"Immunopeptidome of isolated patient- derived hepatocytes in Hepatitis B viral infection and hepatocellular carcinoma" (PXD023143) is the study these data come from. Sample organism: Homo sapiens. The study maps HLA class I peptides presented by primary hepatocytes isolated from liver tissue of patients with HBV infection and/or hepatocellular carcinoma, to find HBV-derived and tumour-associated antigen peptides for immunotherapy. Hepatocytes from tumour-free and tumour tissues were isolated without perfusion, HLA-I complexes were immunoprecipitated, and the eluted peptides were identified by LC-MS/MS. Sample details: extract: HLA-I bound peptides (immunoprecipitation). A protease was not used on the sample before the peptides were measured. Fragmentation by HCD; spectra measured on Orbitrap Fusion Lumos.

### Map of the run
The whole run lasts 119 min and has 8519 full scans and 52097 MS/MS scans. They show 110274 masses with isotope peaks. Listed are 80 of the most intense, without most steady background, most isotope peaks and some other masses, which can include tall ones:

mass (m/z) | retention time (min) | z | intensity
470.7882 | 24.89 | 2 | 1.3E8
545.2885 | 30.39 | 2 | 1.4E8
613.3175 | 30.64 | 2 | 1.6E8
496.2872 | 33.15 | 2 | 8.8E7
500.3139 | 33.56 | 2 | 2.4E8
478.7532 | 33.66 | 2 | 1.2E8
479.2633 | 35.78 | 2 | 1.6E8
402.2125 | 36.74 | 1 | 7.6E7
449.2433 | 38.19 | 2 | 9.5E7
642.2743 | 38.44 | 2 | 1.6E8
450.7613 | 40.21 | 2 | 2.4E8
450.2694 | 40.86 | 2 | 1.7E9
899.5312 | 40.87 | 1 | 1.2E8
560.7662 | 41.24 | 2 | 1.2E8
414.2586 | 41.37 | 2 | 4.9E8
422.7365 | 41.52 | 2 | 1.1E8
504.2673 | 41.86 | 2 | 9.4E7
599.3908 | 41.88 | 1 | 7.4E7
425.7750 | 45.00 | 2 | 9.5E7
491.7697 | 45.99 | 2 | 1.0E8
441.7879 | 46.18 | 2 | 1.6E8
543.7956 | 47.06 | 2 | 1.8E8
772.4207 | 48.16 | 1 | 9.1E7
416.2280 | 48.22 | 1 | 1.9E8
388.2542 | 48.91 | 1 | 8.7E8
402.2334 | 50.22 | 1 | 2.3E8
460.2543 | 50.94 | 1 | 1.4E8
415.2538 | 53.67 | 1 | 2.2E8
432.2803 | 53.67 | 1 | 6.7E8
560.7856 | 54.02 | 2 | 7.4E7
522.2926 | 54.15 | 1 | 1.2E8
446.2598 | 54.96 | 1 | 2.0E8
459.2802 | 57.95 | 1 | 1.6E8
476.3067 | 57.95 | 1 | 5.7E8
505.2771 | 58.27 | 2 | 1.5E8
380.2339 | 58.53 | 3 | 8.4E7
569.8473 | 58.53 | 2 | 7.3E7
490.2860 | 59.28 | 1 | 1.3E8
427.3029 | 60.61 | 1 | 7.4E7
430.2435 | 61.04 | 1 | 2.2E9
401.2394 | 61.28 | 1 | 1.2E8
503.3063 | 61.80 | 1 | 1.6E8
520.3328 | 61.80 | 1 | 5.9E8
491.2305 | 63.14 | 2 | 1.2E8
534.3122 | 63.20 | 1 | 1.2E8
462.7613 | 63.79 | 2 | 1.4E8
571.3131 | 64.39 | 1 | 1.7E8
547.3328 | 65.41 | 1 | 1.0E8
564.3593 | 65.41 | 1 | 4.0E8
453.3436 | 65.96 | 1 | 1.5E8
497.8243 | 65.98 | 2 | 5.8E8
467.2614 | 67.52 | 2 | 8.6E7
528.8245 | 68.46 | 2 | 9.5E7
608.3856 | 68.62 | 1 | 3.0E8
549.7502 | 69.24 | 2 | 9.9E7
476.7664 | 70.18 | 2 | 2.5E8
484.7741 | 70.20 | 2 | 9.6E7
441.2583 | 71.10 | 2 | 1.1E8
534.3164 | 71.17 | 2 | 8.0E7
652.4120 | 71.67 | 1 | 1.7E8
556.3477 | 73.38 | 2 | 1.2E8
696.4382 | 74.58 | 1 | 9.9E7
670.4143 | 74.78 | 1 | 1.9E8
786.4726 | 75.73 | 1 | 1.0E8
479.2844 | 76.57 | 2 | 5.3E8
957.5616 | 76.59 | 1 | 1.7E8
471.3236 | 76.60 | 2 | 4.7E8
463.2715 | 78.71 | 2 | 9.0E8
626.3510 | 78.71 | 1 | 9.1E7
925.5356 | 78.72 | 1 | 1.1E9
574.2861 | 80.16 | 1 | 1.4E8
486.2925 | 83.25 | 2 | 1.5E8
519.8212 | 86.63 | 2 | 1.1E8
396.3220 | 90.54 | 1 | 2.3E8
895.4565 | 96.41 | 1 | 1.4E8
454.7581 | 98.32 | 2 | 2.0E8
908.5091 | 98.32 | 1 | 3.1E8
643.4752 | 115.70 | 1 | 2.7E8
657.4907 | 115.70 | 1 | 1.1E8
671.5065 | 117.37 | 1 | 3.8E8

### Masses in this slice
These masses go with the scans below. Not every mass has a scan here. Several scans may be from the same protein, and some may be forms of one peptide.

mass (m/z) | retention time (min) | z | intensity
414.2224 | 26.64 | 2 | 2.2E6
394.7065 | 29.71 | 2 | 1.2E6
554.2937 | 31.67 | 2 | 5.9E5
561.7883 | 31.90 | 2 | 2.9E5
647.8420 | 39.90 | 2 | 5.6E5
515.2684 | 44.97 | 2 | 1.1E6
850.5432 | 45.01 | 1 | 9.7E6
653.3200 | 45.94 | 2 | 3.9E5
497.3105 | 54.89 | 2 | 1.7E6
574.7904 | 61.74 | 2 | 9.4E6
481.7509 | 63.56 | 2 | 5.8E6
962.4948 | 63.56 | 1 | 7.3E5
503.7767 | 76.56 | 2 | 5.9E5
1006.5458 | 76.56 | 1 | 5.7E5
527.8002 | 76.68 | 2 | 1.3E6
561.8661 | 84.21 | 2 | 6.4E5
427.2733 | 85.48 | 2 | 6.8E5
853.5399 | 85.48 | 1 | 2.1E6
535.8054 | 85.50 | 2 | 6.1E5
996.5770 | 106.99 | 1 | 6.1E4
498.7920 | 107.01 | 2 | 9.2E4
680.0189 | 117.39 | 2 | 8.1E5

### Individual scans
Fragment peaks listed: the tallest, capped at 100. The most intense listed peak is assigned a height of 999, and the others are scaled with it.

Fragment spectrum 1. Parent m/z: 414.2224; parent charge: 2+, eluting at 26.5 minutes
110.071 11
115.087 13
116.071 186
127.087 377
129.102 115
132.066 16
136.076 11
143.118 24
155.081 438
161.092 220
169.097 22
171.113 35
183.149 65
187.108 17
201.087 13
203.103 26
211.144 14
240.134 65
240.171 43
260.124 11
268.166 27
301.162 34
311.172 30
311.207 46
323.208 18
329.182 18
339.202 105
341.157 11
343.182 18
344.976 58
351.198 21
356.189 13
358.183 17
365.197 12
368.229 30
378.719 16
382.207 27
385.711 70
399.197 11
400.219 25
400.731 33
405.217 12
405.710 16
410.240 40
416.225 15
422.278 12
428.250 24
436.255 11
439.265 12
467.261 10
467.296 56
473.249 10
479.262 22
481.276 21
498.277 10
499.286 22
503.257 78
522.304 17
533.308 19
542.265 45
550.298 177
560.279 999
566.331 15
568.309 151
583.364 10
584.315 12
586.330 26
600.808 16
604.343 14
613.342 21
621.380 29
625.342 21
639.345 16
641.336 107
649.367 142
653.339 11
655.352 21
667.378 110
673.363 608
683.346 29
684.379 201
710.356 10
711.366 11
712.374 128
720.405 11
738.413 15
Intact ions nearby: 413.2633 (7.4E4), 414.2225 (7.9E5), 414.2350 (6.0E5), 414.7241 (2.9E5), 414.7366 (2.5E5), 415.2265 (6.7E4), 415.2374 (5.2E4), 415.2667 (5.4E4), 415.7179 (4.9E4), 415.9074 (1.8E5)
Leading candidate: GPIGSRGPS (99%)
From: Collagen alpha-2(I) chain (COL1A2, P08123)
Fragment assignments: a2 = 127.087, internal-IG-CO = 143.118, b2 = 155.081, internal-IG = 171.113, internal-PI-CO = 183.149, y2 = 203.103, internal-PI = 211.144, a3 = 240.171, y3 = 260.124, b3 = 268.166, internal-GSR = 301.162, internal-GSRG = 358.183, y8(2+) = 385.711, y4-NH3 = 399.197, precursor-H2O(2+) = 405.217, precursor-NH3(2+) = 405.710, y4 = 416.225, y5 = 503.257, y6-H2O = 542.265, y6 = 560.279, b7 = 625.342, y7-H2O = 655.352, y7 = 673.363

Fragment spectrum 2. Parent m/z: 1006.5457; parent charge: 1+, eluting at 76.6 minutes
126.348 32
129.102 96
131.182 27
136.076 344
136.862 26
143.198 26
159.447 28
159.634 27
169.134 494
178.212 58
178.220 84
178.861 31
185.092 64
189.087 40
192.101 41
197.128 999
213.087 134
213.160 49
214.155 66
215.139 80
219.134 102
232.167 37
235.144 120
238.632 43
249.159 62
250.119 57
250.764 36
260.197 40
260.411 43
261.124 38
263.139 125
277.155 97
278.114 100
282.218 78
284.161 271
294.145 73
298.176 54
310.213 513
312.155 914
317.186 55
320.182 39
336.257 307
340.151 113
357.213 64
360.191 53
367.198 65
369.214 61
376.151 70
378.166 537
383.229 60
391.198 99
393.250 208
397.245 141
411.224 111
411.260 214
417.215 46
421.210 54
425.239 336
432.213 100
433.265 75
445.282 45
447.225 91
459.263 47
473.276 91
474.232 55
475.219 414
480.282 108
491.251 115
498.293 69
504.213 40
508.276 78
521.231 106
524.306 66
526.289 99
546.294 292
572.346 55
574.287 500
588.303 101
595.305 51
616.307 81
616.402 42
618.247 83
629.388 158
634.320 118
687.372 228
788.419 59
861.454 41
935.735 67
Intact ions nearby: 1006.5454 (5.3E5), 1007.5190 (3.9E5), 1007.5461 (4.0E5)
Leading candidate: YVDPVITSI (99%)
From: Hepatocyte growth factor receptor (MET, P08581)
Fragment assignments: immonium Y = 136.076, y2 = 219.134, a2 = 235.144, b2 = 263.139, internal-PVI = 310.213, internal-VDP = 312.155, y3 = 320.182, b3 = 378.166, internal-VDPV = 411.224, internal-PVIT = 411.260, internal-DPVI = 425.239, y4 = 433.265, a4 = 447.225, b4 = 475.219, internal-PVITS = 498.293, a5 = 546.294, b5 = 574.287, y6 = 629.388, b6 = 687.372, b7 = 788.419

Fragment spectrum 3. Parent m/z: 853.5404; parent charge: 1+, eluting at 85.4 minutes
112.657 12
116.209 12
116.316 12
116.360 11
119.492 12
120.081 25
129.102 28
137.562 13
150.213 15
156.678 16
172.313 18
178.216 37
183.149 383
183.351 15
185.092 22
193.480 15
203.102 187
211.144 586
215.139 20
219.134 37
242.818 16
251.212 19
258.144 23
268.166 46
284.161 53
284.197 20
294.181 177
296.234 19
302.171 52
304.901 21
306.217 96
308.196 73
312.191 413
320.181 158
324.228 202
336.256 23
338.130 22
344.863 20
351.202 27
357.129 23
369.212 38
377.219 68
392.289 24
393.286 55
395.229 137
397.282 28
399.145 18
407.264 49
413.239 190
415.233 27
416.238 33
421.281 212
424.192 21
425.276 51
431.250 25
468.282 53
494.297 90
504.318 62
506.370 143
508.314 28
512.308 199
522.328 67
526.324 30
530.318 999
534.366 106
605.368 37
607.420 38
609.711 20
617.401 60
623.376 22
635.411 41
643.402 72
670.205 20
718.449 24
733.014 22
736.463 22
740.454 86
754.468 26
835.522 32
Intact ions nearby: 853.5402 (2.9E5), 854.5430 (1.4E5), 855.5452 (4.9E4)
Leading candidate: LPLPLTTV (99%)
From: Syndecan-3 (SDC3, O75056)
Fragment assignments: a2 = 183.149, internal-TT-H2O = 185.092, internal-TT = 203.102, b2 = 211.144, internal-LT = 215.139, y2 = 219.134, internal-PLT-H2O = 294.181, a3 = 296.234, y3-H2O = 302.171, internal-PLP = 308.196, internal-PLT = 312.191, y3 = 320.181, b3 = 324.228, a4 = 393.286, internal-PLTT = 413.239, b4 = 421.281, internal-LPLT = 425.276, a5 = 506.370, y5-H2O = 512.308, internal-PLPLT = 522.328, y5 = 530.318, b5 = 534.366, a6 = 607.420, b6-H2O = 617.401, internal-PLPLTT = 623.376, b6 = 635.411, y6 = 643.402, b7-H2O = 718.449, b7 = 736.463, y7 = 740.454, precursor-H2O = 835.522

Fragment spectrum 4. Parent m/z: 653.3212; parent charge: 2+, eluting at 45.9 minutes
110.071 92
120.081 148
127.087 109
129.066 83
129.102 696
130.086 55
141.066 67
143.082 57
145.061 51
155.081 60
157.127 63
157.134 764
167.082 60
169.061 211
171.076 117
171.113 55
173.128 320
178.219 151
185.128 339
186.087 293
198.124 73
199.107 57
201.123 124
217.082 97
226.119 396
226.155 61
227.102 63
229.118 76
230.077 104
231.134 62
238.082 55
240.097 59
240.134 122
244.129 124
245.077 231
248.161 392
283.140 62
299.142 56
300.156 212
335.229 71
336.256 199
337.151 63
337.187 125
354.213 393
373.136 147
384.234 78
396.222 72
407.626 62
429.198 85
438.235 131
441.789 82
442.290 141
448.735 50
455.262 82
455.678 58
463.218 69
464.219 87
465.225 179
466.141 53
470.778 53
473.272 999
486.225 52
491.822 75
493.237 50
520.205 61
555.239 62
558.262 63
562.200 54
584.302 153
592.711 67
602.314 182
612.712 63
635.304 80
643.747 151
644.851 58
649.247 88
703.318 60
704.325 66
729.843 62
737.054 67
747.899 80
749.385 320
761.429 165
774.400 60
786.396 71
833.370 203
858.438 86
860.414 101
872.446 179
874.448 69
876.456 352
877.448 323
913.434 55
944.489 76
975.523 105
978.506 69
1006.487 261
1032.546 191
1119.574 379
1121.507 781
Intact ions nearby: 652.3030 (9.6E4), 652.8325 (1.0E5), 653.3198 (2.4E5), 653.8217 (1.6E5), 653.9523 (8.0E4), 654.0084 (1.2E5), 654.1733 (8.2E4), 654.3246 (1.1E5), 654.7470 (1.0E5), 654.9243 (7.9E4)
Leading candidate: ALDEQFEPQKT (99%)
From: 15-hydroxyprostaglandin dehydrogenase [NAD(+)] (HPGD, P15428)
Fragment assignments: immonium F = 120.081, a2 = 157.134, b2 = 185.128, y2-NH3 = 231.134, y2 = 248.161, b3 = 300.156, internal-PQK = 354.213, internal-DEQ = 373.136, b4 = 429.198, y4-H2O = 455.262, y4 = 473.272, internal-DEQF = 520.205, y5-H2O = 584.302, y5 = 602.314, b6 = 704.325, y6 = 749.385, b7 = 833.370, y7-NH3 = 860.414, y7 = 877.448, y8 = 1006.487, y9 = 1121.507

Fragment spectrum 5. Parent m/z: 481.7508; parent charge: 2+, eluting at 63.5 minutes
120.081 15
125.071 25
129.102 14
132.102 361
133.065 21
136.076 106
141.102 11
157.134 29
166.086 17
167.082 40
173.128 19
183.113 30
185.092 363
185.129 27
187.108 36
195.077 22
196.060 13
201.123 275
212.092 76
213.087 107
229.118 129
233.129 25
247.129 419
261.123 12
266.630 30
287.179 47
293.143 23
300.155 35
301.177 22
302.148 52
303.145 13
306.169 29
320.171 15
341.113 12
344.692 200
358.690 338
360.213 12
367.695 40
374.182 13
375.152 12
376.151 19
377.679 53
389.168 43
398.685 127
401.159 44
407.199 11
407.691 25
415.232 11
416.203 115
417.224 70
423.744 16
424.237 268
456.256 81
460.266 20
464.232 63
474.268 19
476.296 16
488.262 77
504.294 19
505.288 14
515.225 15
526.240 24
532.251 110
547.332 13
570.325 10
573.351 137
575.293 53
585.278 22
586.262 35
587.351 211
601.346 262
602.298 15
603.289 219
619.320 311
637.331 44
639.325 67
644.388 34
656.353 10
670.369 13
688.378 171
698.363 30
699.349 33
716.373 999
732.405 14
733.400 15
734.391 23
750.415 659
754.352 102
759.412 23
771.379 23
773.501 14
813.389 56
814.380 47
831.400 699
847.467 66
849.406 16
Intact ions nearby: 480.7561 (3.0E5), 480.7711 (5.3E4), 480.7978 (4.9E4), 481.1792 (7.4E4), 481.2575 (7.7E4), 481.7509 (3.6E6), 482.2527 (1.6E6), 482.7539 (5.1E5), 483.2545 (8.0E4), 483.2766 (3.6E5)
Leading candidate: DPYRALDI (99%)
From: AP-3 complex subunit delta-1 (AP3D1, O14617)
Fragment assignments: y1 = 132.102, immonium Y = 136.076, internal-AL-CO = 157.134, a2 = 185.092, internal-AL = 185.129, b2-H2O = 195.077, b2 = 213.087, y2-H2O = 229.118, internal-PY-CO = 233.129, y2 = 247.129, internal-PY = 261.123, b4(2+) = 266.630, b5-H2O(2+) = 293.143, internal-ALD = 300.155, b5(2+) = 302.148, internal-YR = 320.171, b6(2+) = 358.690, y3 = 360.213, b3 = 376.151, b7-H2O(2+) = 407.199, b7-NH3(2+) = 407.691, y7-H2O(2+) = 415.232, b7(2+) = 416.203, internal-PYR = 417.224, y7(2+) = 424.237, internal-RALD = 456.256, internal-PYRA = 488.262, internal-YRAL = 504.294, b4-NH3 = 515.225, b4 = 532.251, y5-NH3 = 570.325, a5 = 575.293, b5-H2O = 585.278, b5-NH3 = 586.262, y5 = 587.351, internal-PYRAL = 601.346, b5 = 603.289, a6 = 688.378, b6-H2O = 698.363, b6-NH3 = 699.349, b6 = 716.373, y6-H2O = 732.405, y6 = 750.415, b7-H2O = 813.389, b7-NH3 = 814.380, b7 = 831.400, y7 = 847.467

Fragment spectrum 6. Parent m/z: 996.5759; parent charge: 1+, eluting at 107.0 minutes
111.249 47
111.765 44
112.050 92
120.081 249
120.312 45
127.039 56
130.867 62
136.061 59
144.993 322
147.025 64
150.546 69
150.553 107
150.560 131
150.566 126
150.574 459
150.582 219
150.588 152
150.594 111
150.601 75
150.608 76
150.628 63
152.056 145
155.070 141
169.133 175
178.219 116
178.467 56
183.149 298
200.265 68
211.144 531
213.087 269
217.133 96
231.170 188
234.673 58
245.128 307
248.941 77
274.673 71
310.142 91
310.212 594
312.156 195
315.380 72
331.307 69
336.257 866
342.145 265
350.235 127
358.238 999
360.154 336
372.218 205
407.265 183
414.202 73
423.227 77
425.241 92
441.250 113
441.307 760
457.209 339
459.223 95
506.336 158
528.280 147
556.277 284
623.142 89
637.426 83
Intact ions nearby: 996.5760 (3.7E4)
Leading candidate: DPFPVPLVI (98%)
From: Cytoplasmic dynein 2 light intermediate chain 1 (DYNC2LI1, Q8TCX1)
Fragment assignments: immonium F = 120.081, b2 = 213.087, y2 = 231.170, internal-VPL = 310.212, b3 = 360.154, internal-PVPL = 407.265, internal-PFPV = 441.250, y4 = 441.307, b4 = 457.209, internal-PVPLV = 506.336, a5 = 528.280, b5 = 556.277, y6 = 637.426

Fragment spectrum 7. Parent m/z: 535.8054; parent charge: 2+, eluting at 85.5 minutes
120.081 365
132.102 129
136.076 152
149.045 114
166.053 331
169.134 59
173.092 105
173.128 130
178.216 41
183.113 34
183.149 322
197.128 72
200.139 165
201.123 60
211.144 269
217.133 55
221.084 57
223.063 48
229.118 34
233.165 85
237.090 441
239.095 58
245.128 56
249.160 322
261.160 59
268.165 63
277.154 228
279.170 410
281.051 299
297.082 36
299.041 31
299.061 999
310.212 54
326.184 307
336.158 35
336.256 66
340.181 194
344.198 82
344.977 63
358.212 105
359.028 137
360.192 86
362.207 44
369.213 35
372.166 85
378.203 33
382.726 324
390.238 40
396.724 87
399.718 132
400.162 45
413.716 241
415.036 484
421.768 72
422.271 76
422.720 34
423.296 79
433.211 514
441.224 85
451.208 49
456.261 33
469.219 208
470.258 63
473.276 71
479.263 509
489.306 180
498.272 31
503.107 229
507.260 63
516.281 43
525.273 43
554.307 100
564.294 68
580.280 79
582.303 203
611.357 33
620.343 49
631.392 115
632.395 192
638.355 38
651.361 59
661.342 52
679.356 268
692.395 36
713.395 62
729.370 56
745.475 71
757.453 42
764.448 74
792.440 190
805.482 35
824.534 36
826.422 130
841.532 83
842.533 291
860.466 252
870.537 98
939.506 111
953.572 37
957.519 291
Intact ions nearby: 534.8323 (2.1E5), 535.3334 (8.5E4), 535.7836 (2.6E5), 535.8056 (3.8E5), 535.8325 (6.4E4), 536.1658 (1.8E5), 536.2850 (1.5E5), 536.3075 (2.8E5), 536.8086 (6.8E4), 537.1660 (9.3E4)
Leading candidate: LPFSHPLFI (99%)
From: Acetoacetyl-CoA synthetase (AACS, Q86V21)
Fragment assignments: immonium F = 120.081, y1 = 132.102, a2 = 183.149, b2 = 211.144, y2-H2O = 261.160, y2 = 279.170, b6(2+) = 340.181, b3 = 358.212, internal-FSH = 372.166, b7(2+) = 396.724, internal-PFSH = 469.219, b8(2+) = 470.258, y8(2+) = 479.263, y4 = 489.306, a5 = 554.307, b5-H2O = 564.294, b5 = 582.303, a6 = 651.361, b6-H2O = 661.342, b6 = 679.356, y6 = 713.395, a7 = 764.448, b7 = 792.440, y7 = 860.466, b8 = 939.506, y8 = 957.519

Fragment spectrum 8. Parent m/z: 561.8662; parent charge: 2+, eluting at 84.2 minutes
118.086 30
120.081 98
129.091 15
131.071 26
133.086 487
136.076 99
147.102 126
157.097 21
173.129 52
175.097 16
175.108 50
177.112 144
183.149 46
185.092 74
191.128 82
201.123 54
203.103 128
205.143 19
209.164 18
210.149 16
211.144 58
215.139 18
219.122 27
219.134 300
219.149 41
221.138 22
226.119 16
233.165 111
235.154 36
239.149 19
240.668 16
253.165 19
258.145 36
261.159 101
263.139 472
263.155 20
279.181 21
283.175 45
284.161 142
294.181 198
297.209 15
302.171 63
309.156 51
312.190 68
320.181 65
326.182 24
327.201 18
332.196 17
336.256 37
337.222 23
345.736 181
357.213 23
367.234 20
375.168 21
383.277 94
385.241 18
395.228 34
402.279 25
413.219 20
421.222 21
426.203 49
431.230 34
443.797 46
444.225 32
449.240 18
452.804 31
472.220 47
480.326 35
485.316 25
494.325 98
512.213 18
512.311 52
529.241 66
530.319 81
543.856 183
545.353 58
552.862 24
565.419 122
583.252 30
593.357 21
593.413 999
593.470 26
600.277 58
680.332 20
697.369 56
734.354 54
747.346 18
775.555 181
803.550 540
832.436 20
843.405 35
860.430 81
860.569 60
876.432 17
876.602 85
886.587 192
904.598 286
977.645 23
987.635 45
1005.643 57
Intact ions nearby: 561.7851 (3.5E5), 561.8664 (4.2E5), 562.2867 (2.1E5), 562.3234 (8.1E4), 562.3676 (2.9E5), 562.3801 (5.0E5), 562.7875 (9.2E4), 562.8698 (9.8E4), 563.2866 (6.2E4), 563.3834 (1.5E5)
Relative to scan 3, the neutral mass is about 269.18 Da heavier. Recurring here: scan 3's y2, y3 and y5. Shifted by that mass: that scan's b2 to 480.326 (b4 here), b3 to 593.413 (b5 here), b5 to 803.550 (b7 here), b6 to 904.598 (b8 here), b7 to 1005.643 (b9 here).
Leading candidate: RLLPLPLTTV (99%)
From: Syndecan-3 (SDC3, O75056)
Fragment assignments: y1 = 118.086, internal-TT-CO = 175.108, internal-LP-CO = 183.149, internal-TT-H2O = 185.092, y2-H2O = 201.123, internal-TT = 203.103, internal-LP = 211.144, internal-LT = 215.139, y2 = 219.134, b2-NH3 = 253.165, internal-PLT-H2O = 294.181, b5(2+) = 297.209, y3-H2O = 302.171, internal-PLT = 312.190, y3 = 320.181, b6-NH3(2+) = 337.222, b6(2+) = 345.736, b3 = 383.277, b7(2+) = 402.279, b8-H2O(2+) = 443.797, b8(2+) = 452.804, b4 = 480.326, b9-H2O(2+) = 494.325, y5-H2O = 512.311, y5 = 530.319, precursor-H2O(2+) = 552.862, a5 = 565.419, b5 = 593.413, a7 = 775.555, b7 = 803.550, a8 = 876.602, b8-H2O = 886.587, b8 = 904.598, a9 = 977.645, b9-H2O = 987.635, b9 = 1005.643

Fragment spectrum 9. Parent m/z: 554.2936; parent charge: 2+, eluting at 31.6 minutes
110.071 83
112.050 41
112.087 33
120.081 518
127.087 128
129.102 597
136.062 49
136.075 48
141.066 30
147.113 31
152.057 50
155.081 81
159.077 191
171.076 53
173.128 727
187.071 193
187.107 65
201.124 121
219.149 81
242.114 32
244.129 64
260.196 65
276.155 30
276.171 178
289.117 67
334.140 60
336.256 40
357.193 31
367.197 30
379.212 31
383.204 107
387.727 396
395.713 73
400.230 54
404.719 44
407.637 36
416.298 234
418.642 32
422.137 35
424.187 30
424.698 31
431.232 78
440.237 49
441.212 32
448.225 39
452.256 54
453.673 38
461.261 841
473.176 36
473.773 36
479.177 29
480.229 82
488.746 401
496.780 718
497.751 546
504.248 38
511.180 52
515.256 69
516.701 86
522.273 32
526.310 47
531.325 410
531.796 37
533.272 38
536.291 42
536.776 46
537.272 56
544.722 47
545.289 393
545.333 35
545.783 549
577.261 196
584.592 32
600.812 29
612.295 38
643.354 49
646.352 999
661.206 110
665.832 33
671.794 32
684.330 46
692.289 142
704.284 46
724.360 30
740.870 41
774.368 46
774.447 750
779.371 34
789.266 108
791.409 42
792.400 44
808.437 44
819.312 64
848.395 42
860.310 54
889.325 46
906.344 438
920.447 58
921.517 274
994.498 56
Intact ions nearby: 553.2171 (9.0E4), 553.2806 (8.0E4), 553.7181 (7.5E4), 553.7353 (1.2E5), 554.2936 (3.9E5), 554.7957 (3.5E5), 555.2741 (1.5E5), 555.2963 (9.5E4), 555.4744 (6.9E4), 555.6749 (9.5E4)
Leading candidate: DAFKDDRKI (99%)
From: Protein disulfide-isomerase A5 (PDIA5, Q14554)
Fragment assignments: immonium R-NH3 = 112.087, immonium F = 120.081, a2 = 159.077, b2 = 187.071, internal-KD = 244.129, y2 = 260.196, internal-FK = 276.171, b3 = 334.140, y6-NH3(2+) = 379.212, y6(2+) = 387.727, internal-DRK = 400.230, y3 = 416.298, b7(2+) = 424.698, y7-H2O(2+) = 452.256, y7(2+) = 461.261, b8-NH3(2+) = 480.229, b8(2+) = 488.746, y8(2+) = 496.780, internal-KDDR = 515.256, y4 = 531.325, precursor-H2O(2+) = 545.289, precursor-NH3(2+) = 545.783, b5 = 577.261, y5 = 646.352, b6 = 692.289, y6 = 774.447, b7 = 848.395, y7 = 921.517

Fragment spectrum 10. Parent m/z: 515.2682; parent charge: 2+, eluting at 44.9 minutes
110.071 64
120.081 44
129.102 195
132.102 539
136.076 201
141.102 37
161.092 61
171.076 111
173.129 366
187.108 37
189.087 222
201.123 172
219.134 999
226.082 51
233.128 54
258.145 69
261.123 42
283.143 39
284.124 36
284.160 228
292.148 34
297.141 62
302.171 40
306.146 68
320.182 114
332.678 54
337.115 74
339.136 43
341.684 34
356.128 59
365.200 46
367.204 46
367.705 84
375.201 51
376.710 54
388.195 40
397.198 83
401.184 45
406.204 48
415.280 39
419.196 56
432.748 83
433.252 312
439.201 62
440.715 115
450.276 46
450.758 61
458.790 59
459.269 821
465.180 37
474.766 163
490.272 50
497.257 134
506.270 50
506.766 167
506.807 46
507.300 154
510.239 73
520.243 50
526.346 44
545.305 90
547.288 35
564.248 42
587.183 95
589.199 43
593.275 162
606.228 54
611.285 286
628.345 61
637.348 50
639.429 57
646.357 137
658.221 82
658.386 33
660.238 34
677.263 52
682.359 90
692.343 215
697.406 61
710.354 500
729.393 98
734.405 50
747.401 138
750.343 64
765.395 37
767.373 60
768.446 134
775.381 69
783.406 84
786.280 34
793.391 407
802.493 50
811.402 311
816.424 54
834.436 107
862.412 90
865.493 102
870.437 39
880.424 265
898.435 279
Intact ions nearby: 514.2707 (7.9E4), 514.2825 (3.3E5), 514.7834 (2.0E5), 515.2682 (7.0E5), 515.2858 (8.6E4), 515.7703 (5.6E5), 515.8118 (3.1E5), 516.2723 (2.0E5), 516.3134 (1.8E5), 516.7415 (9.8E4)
Leading candidate: KYM[Oxidation]ATVTSI (99%)
From: Receptor-type tyrosine-protein phosphatase beta (PTPRB, P23467)
Fragment assignments: y1 = 132.102, immonium Y = 136.076, internal-TS-CO = 161.092, internal-TS-H2O = 171.076, internal-TS = 189.087, y2-H2O = 201.123, y2 = 219.134, b5-H2O(2+) = 297.141, y3-H2O = 302.171, b5(2+) = 306.146, y3 = 320.182, b3-CH4SO = 375.201, b7-H2O(2+) = 397.198, b7(2+) = 406.204, internal-M[Oxidation]ATV = 419.196, b3 = 439.201, b8-H2O(2+) = 440.715, b4 = 510.239, b5-CH4SO = 547.288, b5-H2O = 593.275, b5 = 611.285, b6-CH4SO = 646.357, a6 = 682.359, b6-H2O = 692.343, b6 = 710.354, b7-CH4SO = 747.401, a7 = 783.406, b7-H2O = 793.391, b7 = 811.402, b8-CH4SO = 834.436, a8 = 870.437, b8-H2O = 880.424, b8 = 898.435

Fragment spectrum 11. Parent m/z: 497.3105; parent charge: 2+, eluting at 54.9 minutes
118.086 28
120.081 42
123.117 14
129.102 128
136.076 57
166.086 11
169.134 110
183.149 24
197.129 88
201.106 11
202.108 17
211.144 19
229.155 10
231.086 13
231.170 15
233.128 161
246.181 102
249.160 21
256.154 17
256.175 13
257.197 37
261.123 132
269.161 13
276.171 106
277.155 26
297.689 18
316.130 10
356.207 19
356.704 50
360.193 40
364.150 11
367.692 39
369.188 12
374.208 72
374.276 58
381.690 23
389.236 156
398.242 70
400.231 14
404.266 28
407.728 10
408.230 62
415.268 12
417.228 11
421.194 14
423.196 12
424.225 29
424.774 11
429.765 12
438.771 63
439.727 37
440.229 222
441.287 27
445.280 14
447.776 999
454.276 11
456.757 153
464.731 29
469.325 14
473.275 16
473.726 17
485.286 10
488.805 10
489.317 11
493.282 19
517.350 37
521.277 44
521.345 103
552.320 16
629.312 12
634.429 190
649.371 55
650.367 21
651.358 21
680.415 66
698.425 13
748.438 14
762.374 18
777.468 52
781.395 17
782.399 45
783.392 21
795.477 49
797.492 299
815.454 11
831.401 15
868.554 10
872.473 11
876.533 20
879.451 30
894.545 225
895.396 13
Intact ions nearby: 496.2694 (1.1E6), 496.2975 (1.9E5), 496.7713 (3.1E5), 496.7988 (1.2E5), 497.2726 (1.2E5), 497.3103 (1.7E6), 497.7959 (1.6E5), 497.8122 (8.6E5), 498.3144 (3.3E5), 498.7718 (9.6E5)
Leading candidate: VPYLFKKV (99%)
From: Lethal(3)malignant brain tumor-like protein 2 (L3MBTL2, Q969R5)
Fragment assignments: y1 = 118.086, immonium F = 120.081, immonium Y = 136.076, a2 = 169.134, b2 = 197.129, y2-NH3 = 229.155, internal-PY-CO = 233.128, y2 = 246.181, internal-YL-CO = 249.160, internal-KK = 257.197, internal-PY = 261.123, internal-FK = 276.171, internal-YL = 277.155, b3 = 360.193, internal-PYL = 374.208, y3 = 374.276, internal-FKK = 404.266, internal-YLF = 424.225, b7-H2O(2+) = 429.765, b7(2+) = 438.771, a4 = 445.280, y7(2+) = 447.776, b4 = 473.275, internal-LFKK = 517.350, internal-PYLF = 521.277, y4 = 521.345, internal-YLFK = 552.320, y5 = 634.429, internal-PYLFK = 649.371, b6 = 748.438, internal-PYLFKK = 777.468, y6 = 797.492, b7 = 876.533, y7 = 894.545

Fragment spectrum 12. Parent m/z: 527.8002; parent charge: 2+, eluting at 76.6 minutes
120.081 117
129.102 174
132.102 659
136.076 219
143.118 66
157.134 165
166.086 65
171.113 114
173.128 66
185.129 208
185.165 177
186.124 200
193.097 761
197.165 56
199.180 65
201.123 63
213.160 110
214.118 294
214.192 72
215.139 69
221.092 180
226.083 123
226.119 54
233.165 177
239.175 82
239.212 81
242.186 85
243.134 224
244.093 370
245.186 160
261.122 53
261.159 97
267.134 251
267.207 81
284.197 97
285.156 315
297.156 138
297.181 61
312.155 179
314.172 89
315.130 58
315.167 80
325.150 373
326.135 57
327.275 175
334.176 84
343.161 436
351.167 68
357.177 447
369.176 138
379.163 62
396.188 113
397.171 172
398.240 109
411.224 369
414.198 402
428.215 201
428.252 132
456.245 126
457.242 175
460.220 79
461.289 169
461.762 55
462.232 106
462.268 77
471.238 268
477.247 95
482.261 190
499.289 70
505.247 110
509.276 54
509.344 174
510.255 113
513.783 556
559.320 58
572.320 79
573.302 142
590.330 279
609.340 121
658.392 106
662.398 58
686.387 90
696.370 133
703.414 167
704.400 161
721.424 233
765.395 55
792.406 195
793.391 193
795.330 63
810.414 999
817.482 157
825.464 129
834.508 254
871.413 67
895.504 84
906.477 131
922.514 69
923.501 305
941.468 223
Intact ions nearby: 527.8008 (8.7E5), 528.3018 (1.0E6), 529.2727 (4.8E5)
Leading candidate: GYIKFSNLI (99%)
From: Stabilin-2 (STAB2, Q8WWQ8)
Fragment assignments: immonium F = 120.081, y1 = 132.102, immonium Y = 136.076, a2 = 193.097, b2 = 221.092, y2 = 245.186, internal-SNL-H2O = 297.156, internal-SNL = 315.167, b3 = 334.176, y4-H2O = 428.252, internal-FSNL = 462.232, b4 = 462.268, internal-KFSN = 477.247, y8(2+) = 499.289, b5 = 609.340, b6 = 696.370, y6-H2O = 703.414, y6-NH3 = 704.400, y6 = 721.424, b7-H2O = 792.406, b7-NH3 = 793.391, b7 = 810.414, y7-NH3 = 817.482, y7 = 834.508, a8 = 895.504, b8-NH3 = 906.477, b8 = 923.501

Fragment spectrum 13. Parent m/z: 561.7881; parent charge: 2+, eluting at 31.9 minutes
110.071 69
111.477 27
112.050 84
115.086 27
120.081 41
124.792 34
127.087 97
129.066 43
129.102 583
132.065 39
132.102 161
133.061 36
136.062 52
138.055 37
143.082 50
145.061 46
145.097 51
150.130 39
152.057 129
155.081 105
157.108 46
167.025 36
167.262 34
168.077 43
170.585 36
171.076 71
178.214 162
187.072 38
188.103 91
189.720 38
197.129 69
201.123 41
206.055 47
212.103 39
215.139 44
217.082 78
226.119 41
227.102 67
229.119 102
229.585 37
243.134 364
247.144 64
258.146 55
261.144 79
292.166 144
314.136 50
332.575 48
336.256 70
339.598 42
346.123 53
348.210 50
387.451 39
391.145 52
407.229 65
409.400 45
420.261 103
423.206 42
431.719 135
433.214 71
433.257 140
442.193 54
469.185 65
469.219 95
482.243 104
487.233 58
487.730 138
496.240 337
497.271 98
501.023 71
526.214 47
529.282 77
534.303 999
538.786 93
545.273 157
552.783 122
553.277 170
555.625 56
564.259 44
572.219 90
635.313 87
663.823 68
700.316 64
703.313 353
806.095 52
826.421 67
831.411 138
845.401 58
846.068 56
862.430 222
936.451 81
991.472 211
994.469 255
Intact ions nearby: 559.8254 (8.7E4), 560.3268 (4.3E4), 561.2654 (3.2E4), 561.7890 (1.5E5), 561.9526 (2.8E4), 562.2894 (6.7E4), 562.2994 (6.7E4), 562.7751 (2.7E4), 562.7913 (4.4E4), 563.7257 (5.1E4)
Leading candidate: KYKPESEEL (99%)
From: Protein disulfide-isomerase (P4HB, P07237)
Fragment assignments: y1 = 132.102, y2-H2O = 243.134, y2 = 261.144, b2 = 292.166, internal-PES = 314.136, internal-ESE = 346.123, b3 = 420.261, b7-NH3(2+) = 423.206, b7(2+) = 431.719, b8-H2O(2+) = 487.233, b8-NH3(2+) = 487.730, b8(2+) = 496.240, precursor-H2O(2+) = 552.783, precursor-NH3(2+) = 553.277, internal-PESEE = 572.219, y6 = 703.313, y7 = 831.411, b7-NH3 = 845.401, b7 = 862.430, b8 = 991.472, y8 = 994.469

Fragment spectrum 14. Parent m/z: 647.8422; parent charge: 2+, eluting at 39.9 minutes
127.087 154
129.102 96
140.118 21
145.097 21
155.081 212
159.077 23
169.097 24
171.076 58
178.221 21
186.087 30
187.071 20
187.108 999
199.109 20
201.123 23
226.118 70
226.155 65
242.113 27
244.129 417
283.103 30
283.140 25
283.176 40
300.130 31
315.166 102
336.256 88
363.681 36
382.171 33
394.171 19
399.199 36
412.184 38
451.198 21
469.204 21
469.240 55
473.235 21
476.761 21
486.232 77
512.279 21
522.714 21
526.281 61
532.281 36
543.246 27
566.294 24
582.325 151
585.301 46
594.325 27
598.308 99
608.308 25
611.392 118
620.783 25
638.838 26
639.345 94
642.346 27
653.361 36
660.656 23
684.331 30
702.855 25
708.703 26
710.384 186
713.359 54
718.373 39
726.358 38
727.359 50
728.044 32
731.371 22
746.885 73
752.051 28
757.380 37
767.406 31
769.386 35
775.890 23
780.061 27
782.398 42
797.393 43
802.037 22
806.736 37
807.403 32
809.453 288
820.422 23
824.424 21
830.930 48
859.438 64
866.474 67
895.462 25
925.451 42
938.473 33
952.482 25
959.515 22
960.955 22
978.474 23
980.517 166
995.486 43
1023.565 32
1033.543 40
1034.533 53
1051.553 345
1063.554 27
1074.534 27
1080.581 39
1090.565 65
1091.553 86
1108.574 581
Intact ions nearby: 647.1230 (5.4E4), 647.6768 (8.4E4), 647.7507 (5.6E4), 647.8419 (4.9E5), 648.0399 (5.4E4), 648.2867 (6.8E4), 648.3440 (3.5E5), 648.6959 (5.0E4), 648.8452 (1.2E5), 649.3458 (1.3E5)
Leading candidate: GPKGEIGAVGNAGPA (99%)
From: Collagen alpha-2(I) chain (COL1A2, P08123)
Fragment assignments: a2 = 127.087, b2 = 155.081, internal-GE-CO = 159.077, y2-H2O = 169.097, internal-NA = 186.087, internal-GE = 187.071, y2 = 187.108, y3-H2O = 226.118, internal-PK = 226.155, y3 = 244.129, b3 = 283.176, internal-GNAG = 300.130, y4 = 315.166, y5-NH3 = 412.184, y6-NH3 = 469.204, b5 = 469.240, y6 = 486.232, b12(2+) = 526.281, b6 = 582.325, y7 = 585.301, precursor-H2O(2+) = 638.838, b7 = 639.345, b8 = 710.384, y9 = 713.359, b9 = 809.453, b10 = 866.474, b11 = 980.517, y12-NH3 = 995.486, a12 = 1023.565, b12-H2O = 1033.543, b12-NH3 = 1034.533, b12 = 1051.553, a13 = 1080.581, b13-H2O = 1090.565, b13-NH3 = 1091.553, b13 = 1108.574

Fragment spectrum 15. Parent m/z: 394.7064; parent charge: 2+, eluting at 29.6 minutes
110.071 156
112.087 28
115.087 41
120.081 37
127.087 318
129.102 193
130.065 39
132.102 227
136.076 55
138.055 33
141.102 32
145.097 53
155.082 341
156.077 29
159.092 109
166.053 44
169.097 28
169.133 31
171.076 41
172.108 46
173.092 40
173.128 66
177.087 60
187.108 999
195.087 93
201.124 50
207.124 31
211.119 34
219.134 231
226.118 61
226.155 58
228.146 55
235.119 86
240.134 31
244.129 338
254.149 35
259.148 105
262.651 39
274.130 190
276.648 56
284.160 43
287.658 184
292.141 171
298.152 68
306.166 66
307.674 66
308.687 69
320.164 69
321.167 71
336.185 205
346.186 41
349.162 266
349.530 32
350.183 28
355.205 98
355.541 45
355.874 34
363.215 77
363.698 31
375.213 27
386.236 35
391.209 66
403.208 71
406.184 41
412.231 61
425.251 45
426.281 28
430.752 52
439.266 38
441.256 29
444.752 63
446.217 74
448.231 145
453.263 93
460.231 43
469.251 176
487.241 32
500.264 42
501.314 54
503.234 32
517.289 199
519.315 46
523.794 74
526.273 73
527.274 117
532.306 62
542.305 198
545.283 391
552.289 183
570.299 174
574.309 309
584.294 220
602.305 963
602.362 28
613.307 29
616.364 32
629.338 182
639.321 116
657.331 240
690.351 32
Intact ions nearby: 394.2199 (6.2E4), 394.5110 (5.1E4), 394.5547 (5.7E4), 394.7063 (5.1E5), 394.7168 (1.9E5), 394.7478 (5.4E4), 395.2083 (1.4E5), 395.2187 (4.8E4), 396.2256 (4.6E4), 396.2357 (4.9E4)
Leading candidate: GPHGPVGPA (99%)
From: Collagen alpha-2(I) chain (COL1A2, P08123)
Fragment assignments: immonium H = 110.071, a2 = 127.087, b2 = 155.082, y2-H2O = 169.097, y2 = 187.108, internal-HG = 195.087, internal-PH-CO = 207.124, y3-H2O = 226.118, internal-PH = 235.119, y3 = 244.129, internal-GPV = 254.149, b3-H2O = 274.130, b3 = 292.141, a4 = 321.167, b4 = 349.162, b8(2+) = 350.183, internal-HGPV = 391.209, b5 = 446.217, a6 = 517.289, b6-H2O = 527.274, b6 = 545.283, a7 = 574.309, b7-H2O = 584.294, b7 = 602.305

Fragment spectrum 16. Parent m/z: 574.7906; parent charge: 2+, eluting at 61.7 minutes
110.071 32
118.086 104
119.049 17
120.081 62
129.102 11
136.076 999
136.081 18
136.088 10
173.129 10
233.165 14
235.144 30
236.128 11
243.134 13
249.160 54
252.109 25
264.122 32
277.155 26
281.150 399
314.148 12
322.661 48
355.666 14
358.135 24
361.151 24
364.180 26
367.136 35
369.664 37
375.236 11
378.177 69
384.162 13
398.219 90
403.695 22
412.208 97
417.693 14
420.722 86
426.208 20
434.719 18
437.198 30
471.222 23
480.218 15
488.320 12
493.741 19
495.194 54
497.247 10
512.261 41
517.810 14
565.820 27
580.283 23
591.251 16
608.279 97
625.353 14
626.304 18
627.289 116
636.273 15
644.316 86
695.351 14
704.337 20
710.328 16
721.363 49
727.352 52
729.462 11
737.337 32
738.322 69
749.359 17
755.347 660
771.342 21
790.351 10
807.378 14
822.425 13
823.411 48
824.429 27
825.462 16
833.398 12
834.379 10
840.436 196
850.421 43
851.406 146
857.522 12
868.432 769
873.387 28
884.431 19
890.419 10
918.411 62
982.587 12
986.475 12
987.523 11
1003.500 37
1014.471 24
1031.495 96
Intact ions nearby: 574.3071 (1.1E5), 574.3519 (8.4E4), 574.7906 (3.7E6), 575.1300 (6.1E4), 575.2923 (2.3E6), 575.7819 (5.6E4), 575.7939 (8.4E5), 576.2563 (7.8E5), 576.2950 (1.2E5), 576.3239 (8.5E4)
Leading candidate: FLHNDQLYV (99%)
From: Stabilin-2 (STAB2, Q8WWQ8)
Fragment assignments: immonium H = 110.071, y1 = 118.086, immonium F = 120.081, immonium Y = 136.076, a2 = 233.165, internal-LY-CO = 249.160, internal-HN = 252.109, internal-LY = 277.155, y2 = 281.150, b5(2+) = 314.148, internal-NDQ = 358.135, internal-HND = 367.136, b6-NH3(2+) = 369.664, b6(2+) = 378.177, b3 = 398.219, b7-NH3(2+) = 426.208, b7(2+) = 434.719, internal-NDQL = 471.222, internal-LHND = 480.218, internal-HNDQ = 495.194, b4 = 512.261, b5 = 627.289, a6 = 727.352, b6-H2O = 737.337, b6-NH3 = 738.322, b6 = 755.347, a7 = 840.436, b7-H2O = 850.421, b7-NH3 = 851.406, b7 = 868.432, a8 = 1003.500, b8-NH3 = 1014.471, b8 = 1031.495

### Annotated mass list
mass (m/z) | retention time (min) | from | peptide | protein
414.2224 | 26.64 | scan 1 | GPIGSRGPS | COL1A2
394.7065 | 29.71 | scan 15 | GPHGPVGPA | COL1A2
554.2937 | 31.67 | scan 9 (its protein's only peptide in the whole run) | DAFKDDRKI | PDIA5 (rests on one peptide)
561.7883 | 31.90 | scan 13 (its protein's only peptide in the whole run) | KYKPESEEL | P4HB (rests on one peptide)
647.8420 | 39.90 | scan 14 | GPKGEIGAVGNAGPA | COL1A2
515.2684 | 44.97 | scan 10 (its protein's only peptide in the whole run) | KYM[Oxidation]ATVTSI | PTPRB (rests on one peptide)
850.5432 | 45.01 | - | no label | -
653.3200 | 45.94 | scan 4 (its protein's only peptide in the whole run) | ALDEQFEPQKT | HPGD (rests on one peptide)
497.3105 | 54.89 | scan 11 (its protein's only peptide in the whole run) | VPYLFKKV | L3MBTL2 (rests on one peptide)
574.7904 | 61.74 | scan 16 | FLHNDQLYV | STAB2
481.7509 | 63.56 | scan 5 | DPYRALDI | AP3D1
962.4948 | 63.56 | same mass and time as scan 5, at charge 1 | DPYRALDI | AP3D1
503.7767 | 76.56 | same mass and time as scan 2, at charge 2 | YVDPVITSI | MET
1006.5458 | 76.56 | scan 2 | YVDPVITSI | MET
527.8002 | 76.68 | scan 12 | GYIKFSNLI | STAB2
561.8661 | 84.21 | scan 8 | RLLPLPLTTV | SDC3
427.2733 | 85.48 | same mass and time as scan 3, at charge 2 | LPLPLTTV | SDC3
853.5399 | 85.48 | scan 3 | LPLPLTTV | SDC3
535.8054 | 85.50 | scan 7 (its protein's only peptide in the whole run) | LPFSHPLFI | AACS (rests on one peptide)
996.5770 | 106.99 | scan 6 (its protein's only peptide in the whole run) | DPFPVPLVI | DYNC2LI1 (rests on one peptide)
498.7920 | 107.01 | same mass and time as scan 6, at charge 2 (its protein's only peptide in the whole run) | DPFPVPLVI | DYNC2LI1 (rests on one peptide)
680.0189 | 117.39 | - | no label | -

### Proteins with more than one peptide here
- Scans 1, 14 and 15: 3 peptides of Collagen alpha-2(I) chain (COL1A2, P08123). These scans cover residues 262-276, 604-612 and 964-972 of its 1366 residues.
- Scans 3 and 8: 2 peptides of Syndecan-3 (SDC3, O75056). These scans cover residues 210-219 of its 442 residues.
- Scans 12 and 16: 2 peptides of Stabilin-2 (STAB2, Q8WWQ8). These scans cover residues 1233-1241 and 1752-1760 of its 2551 residues.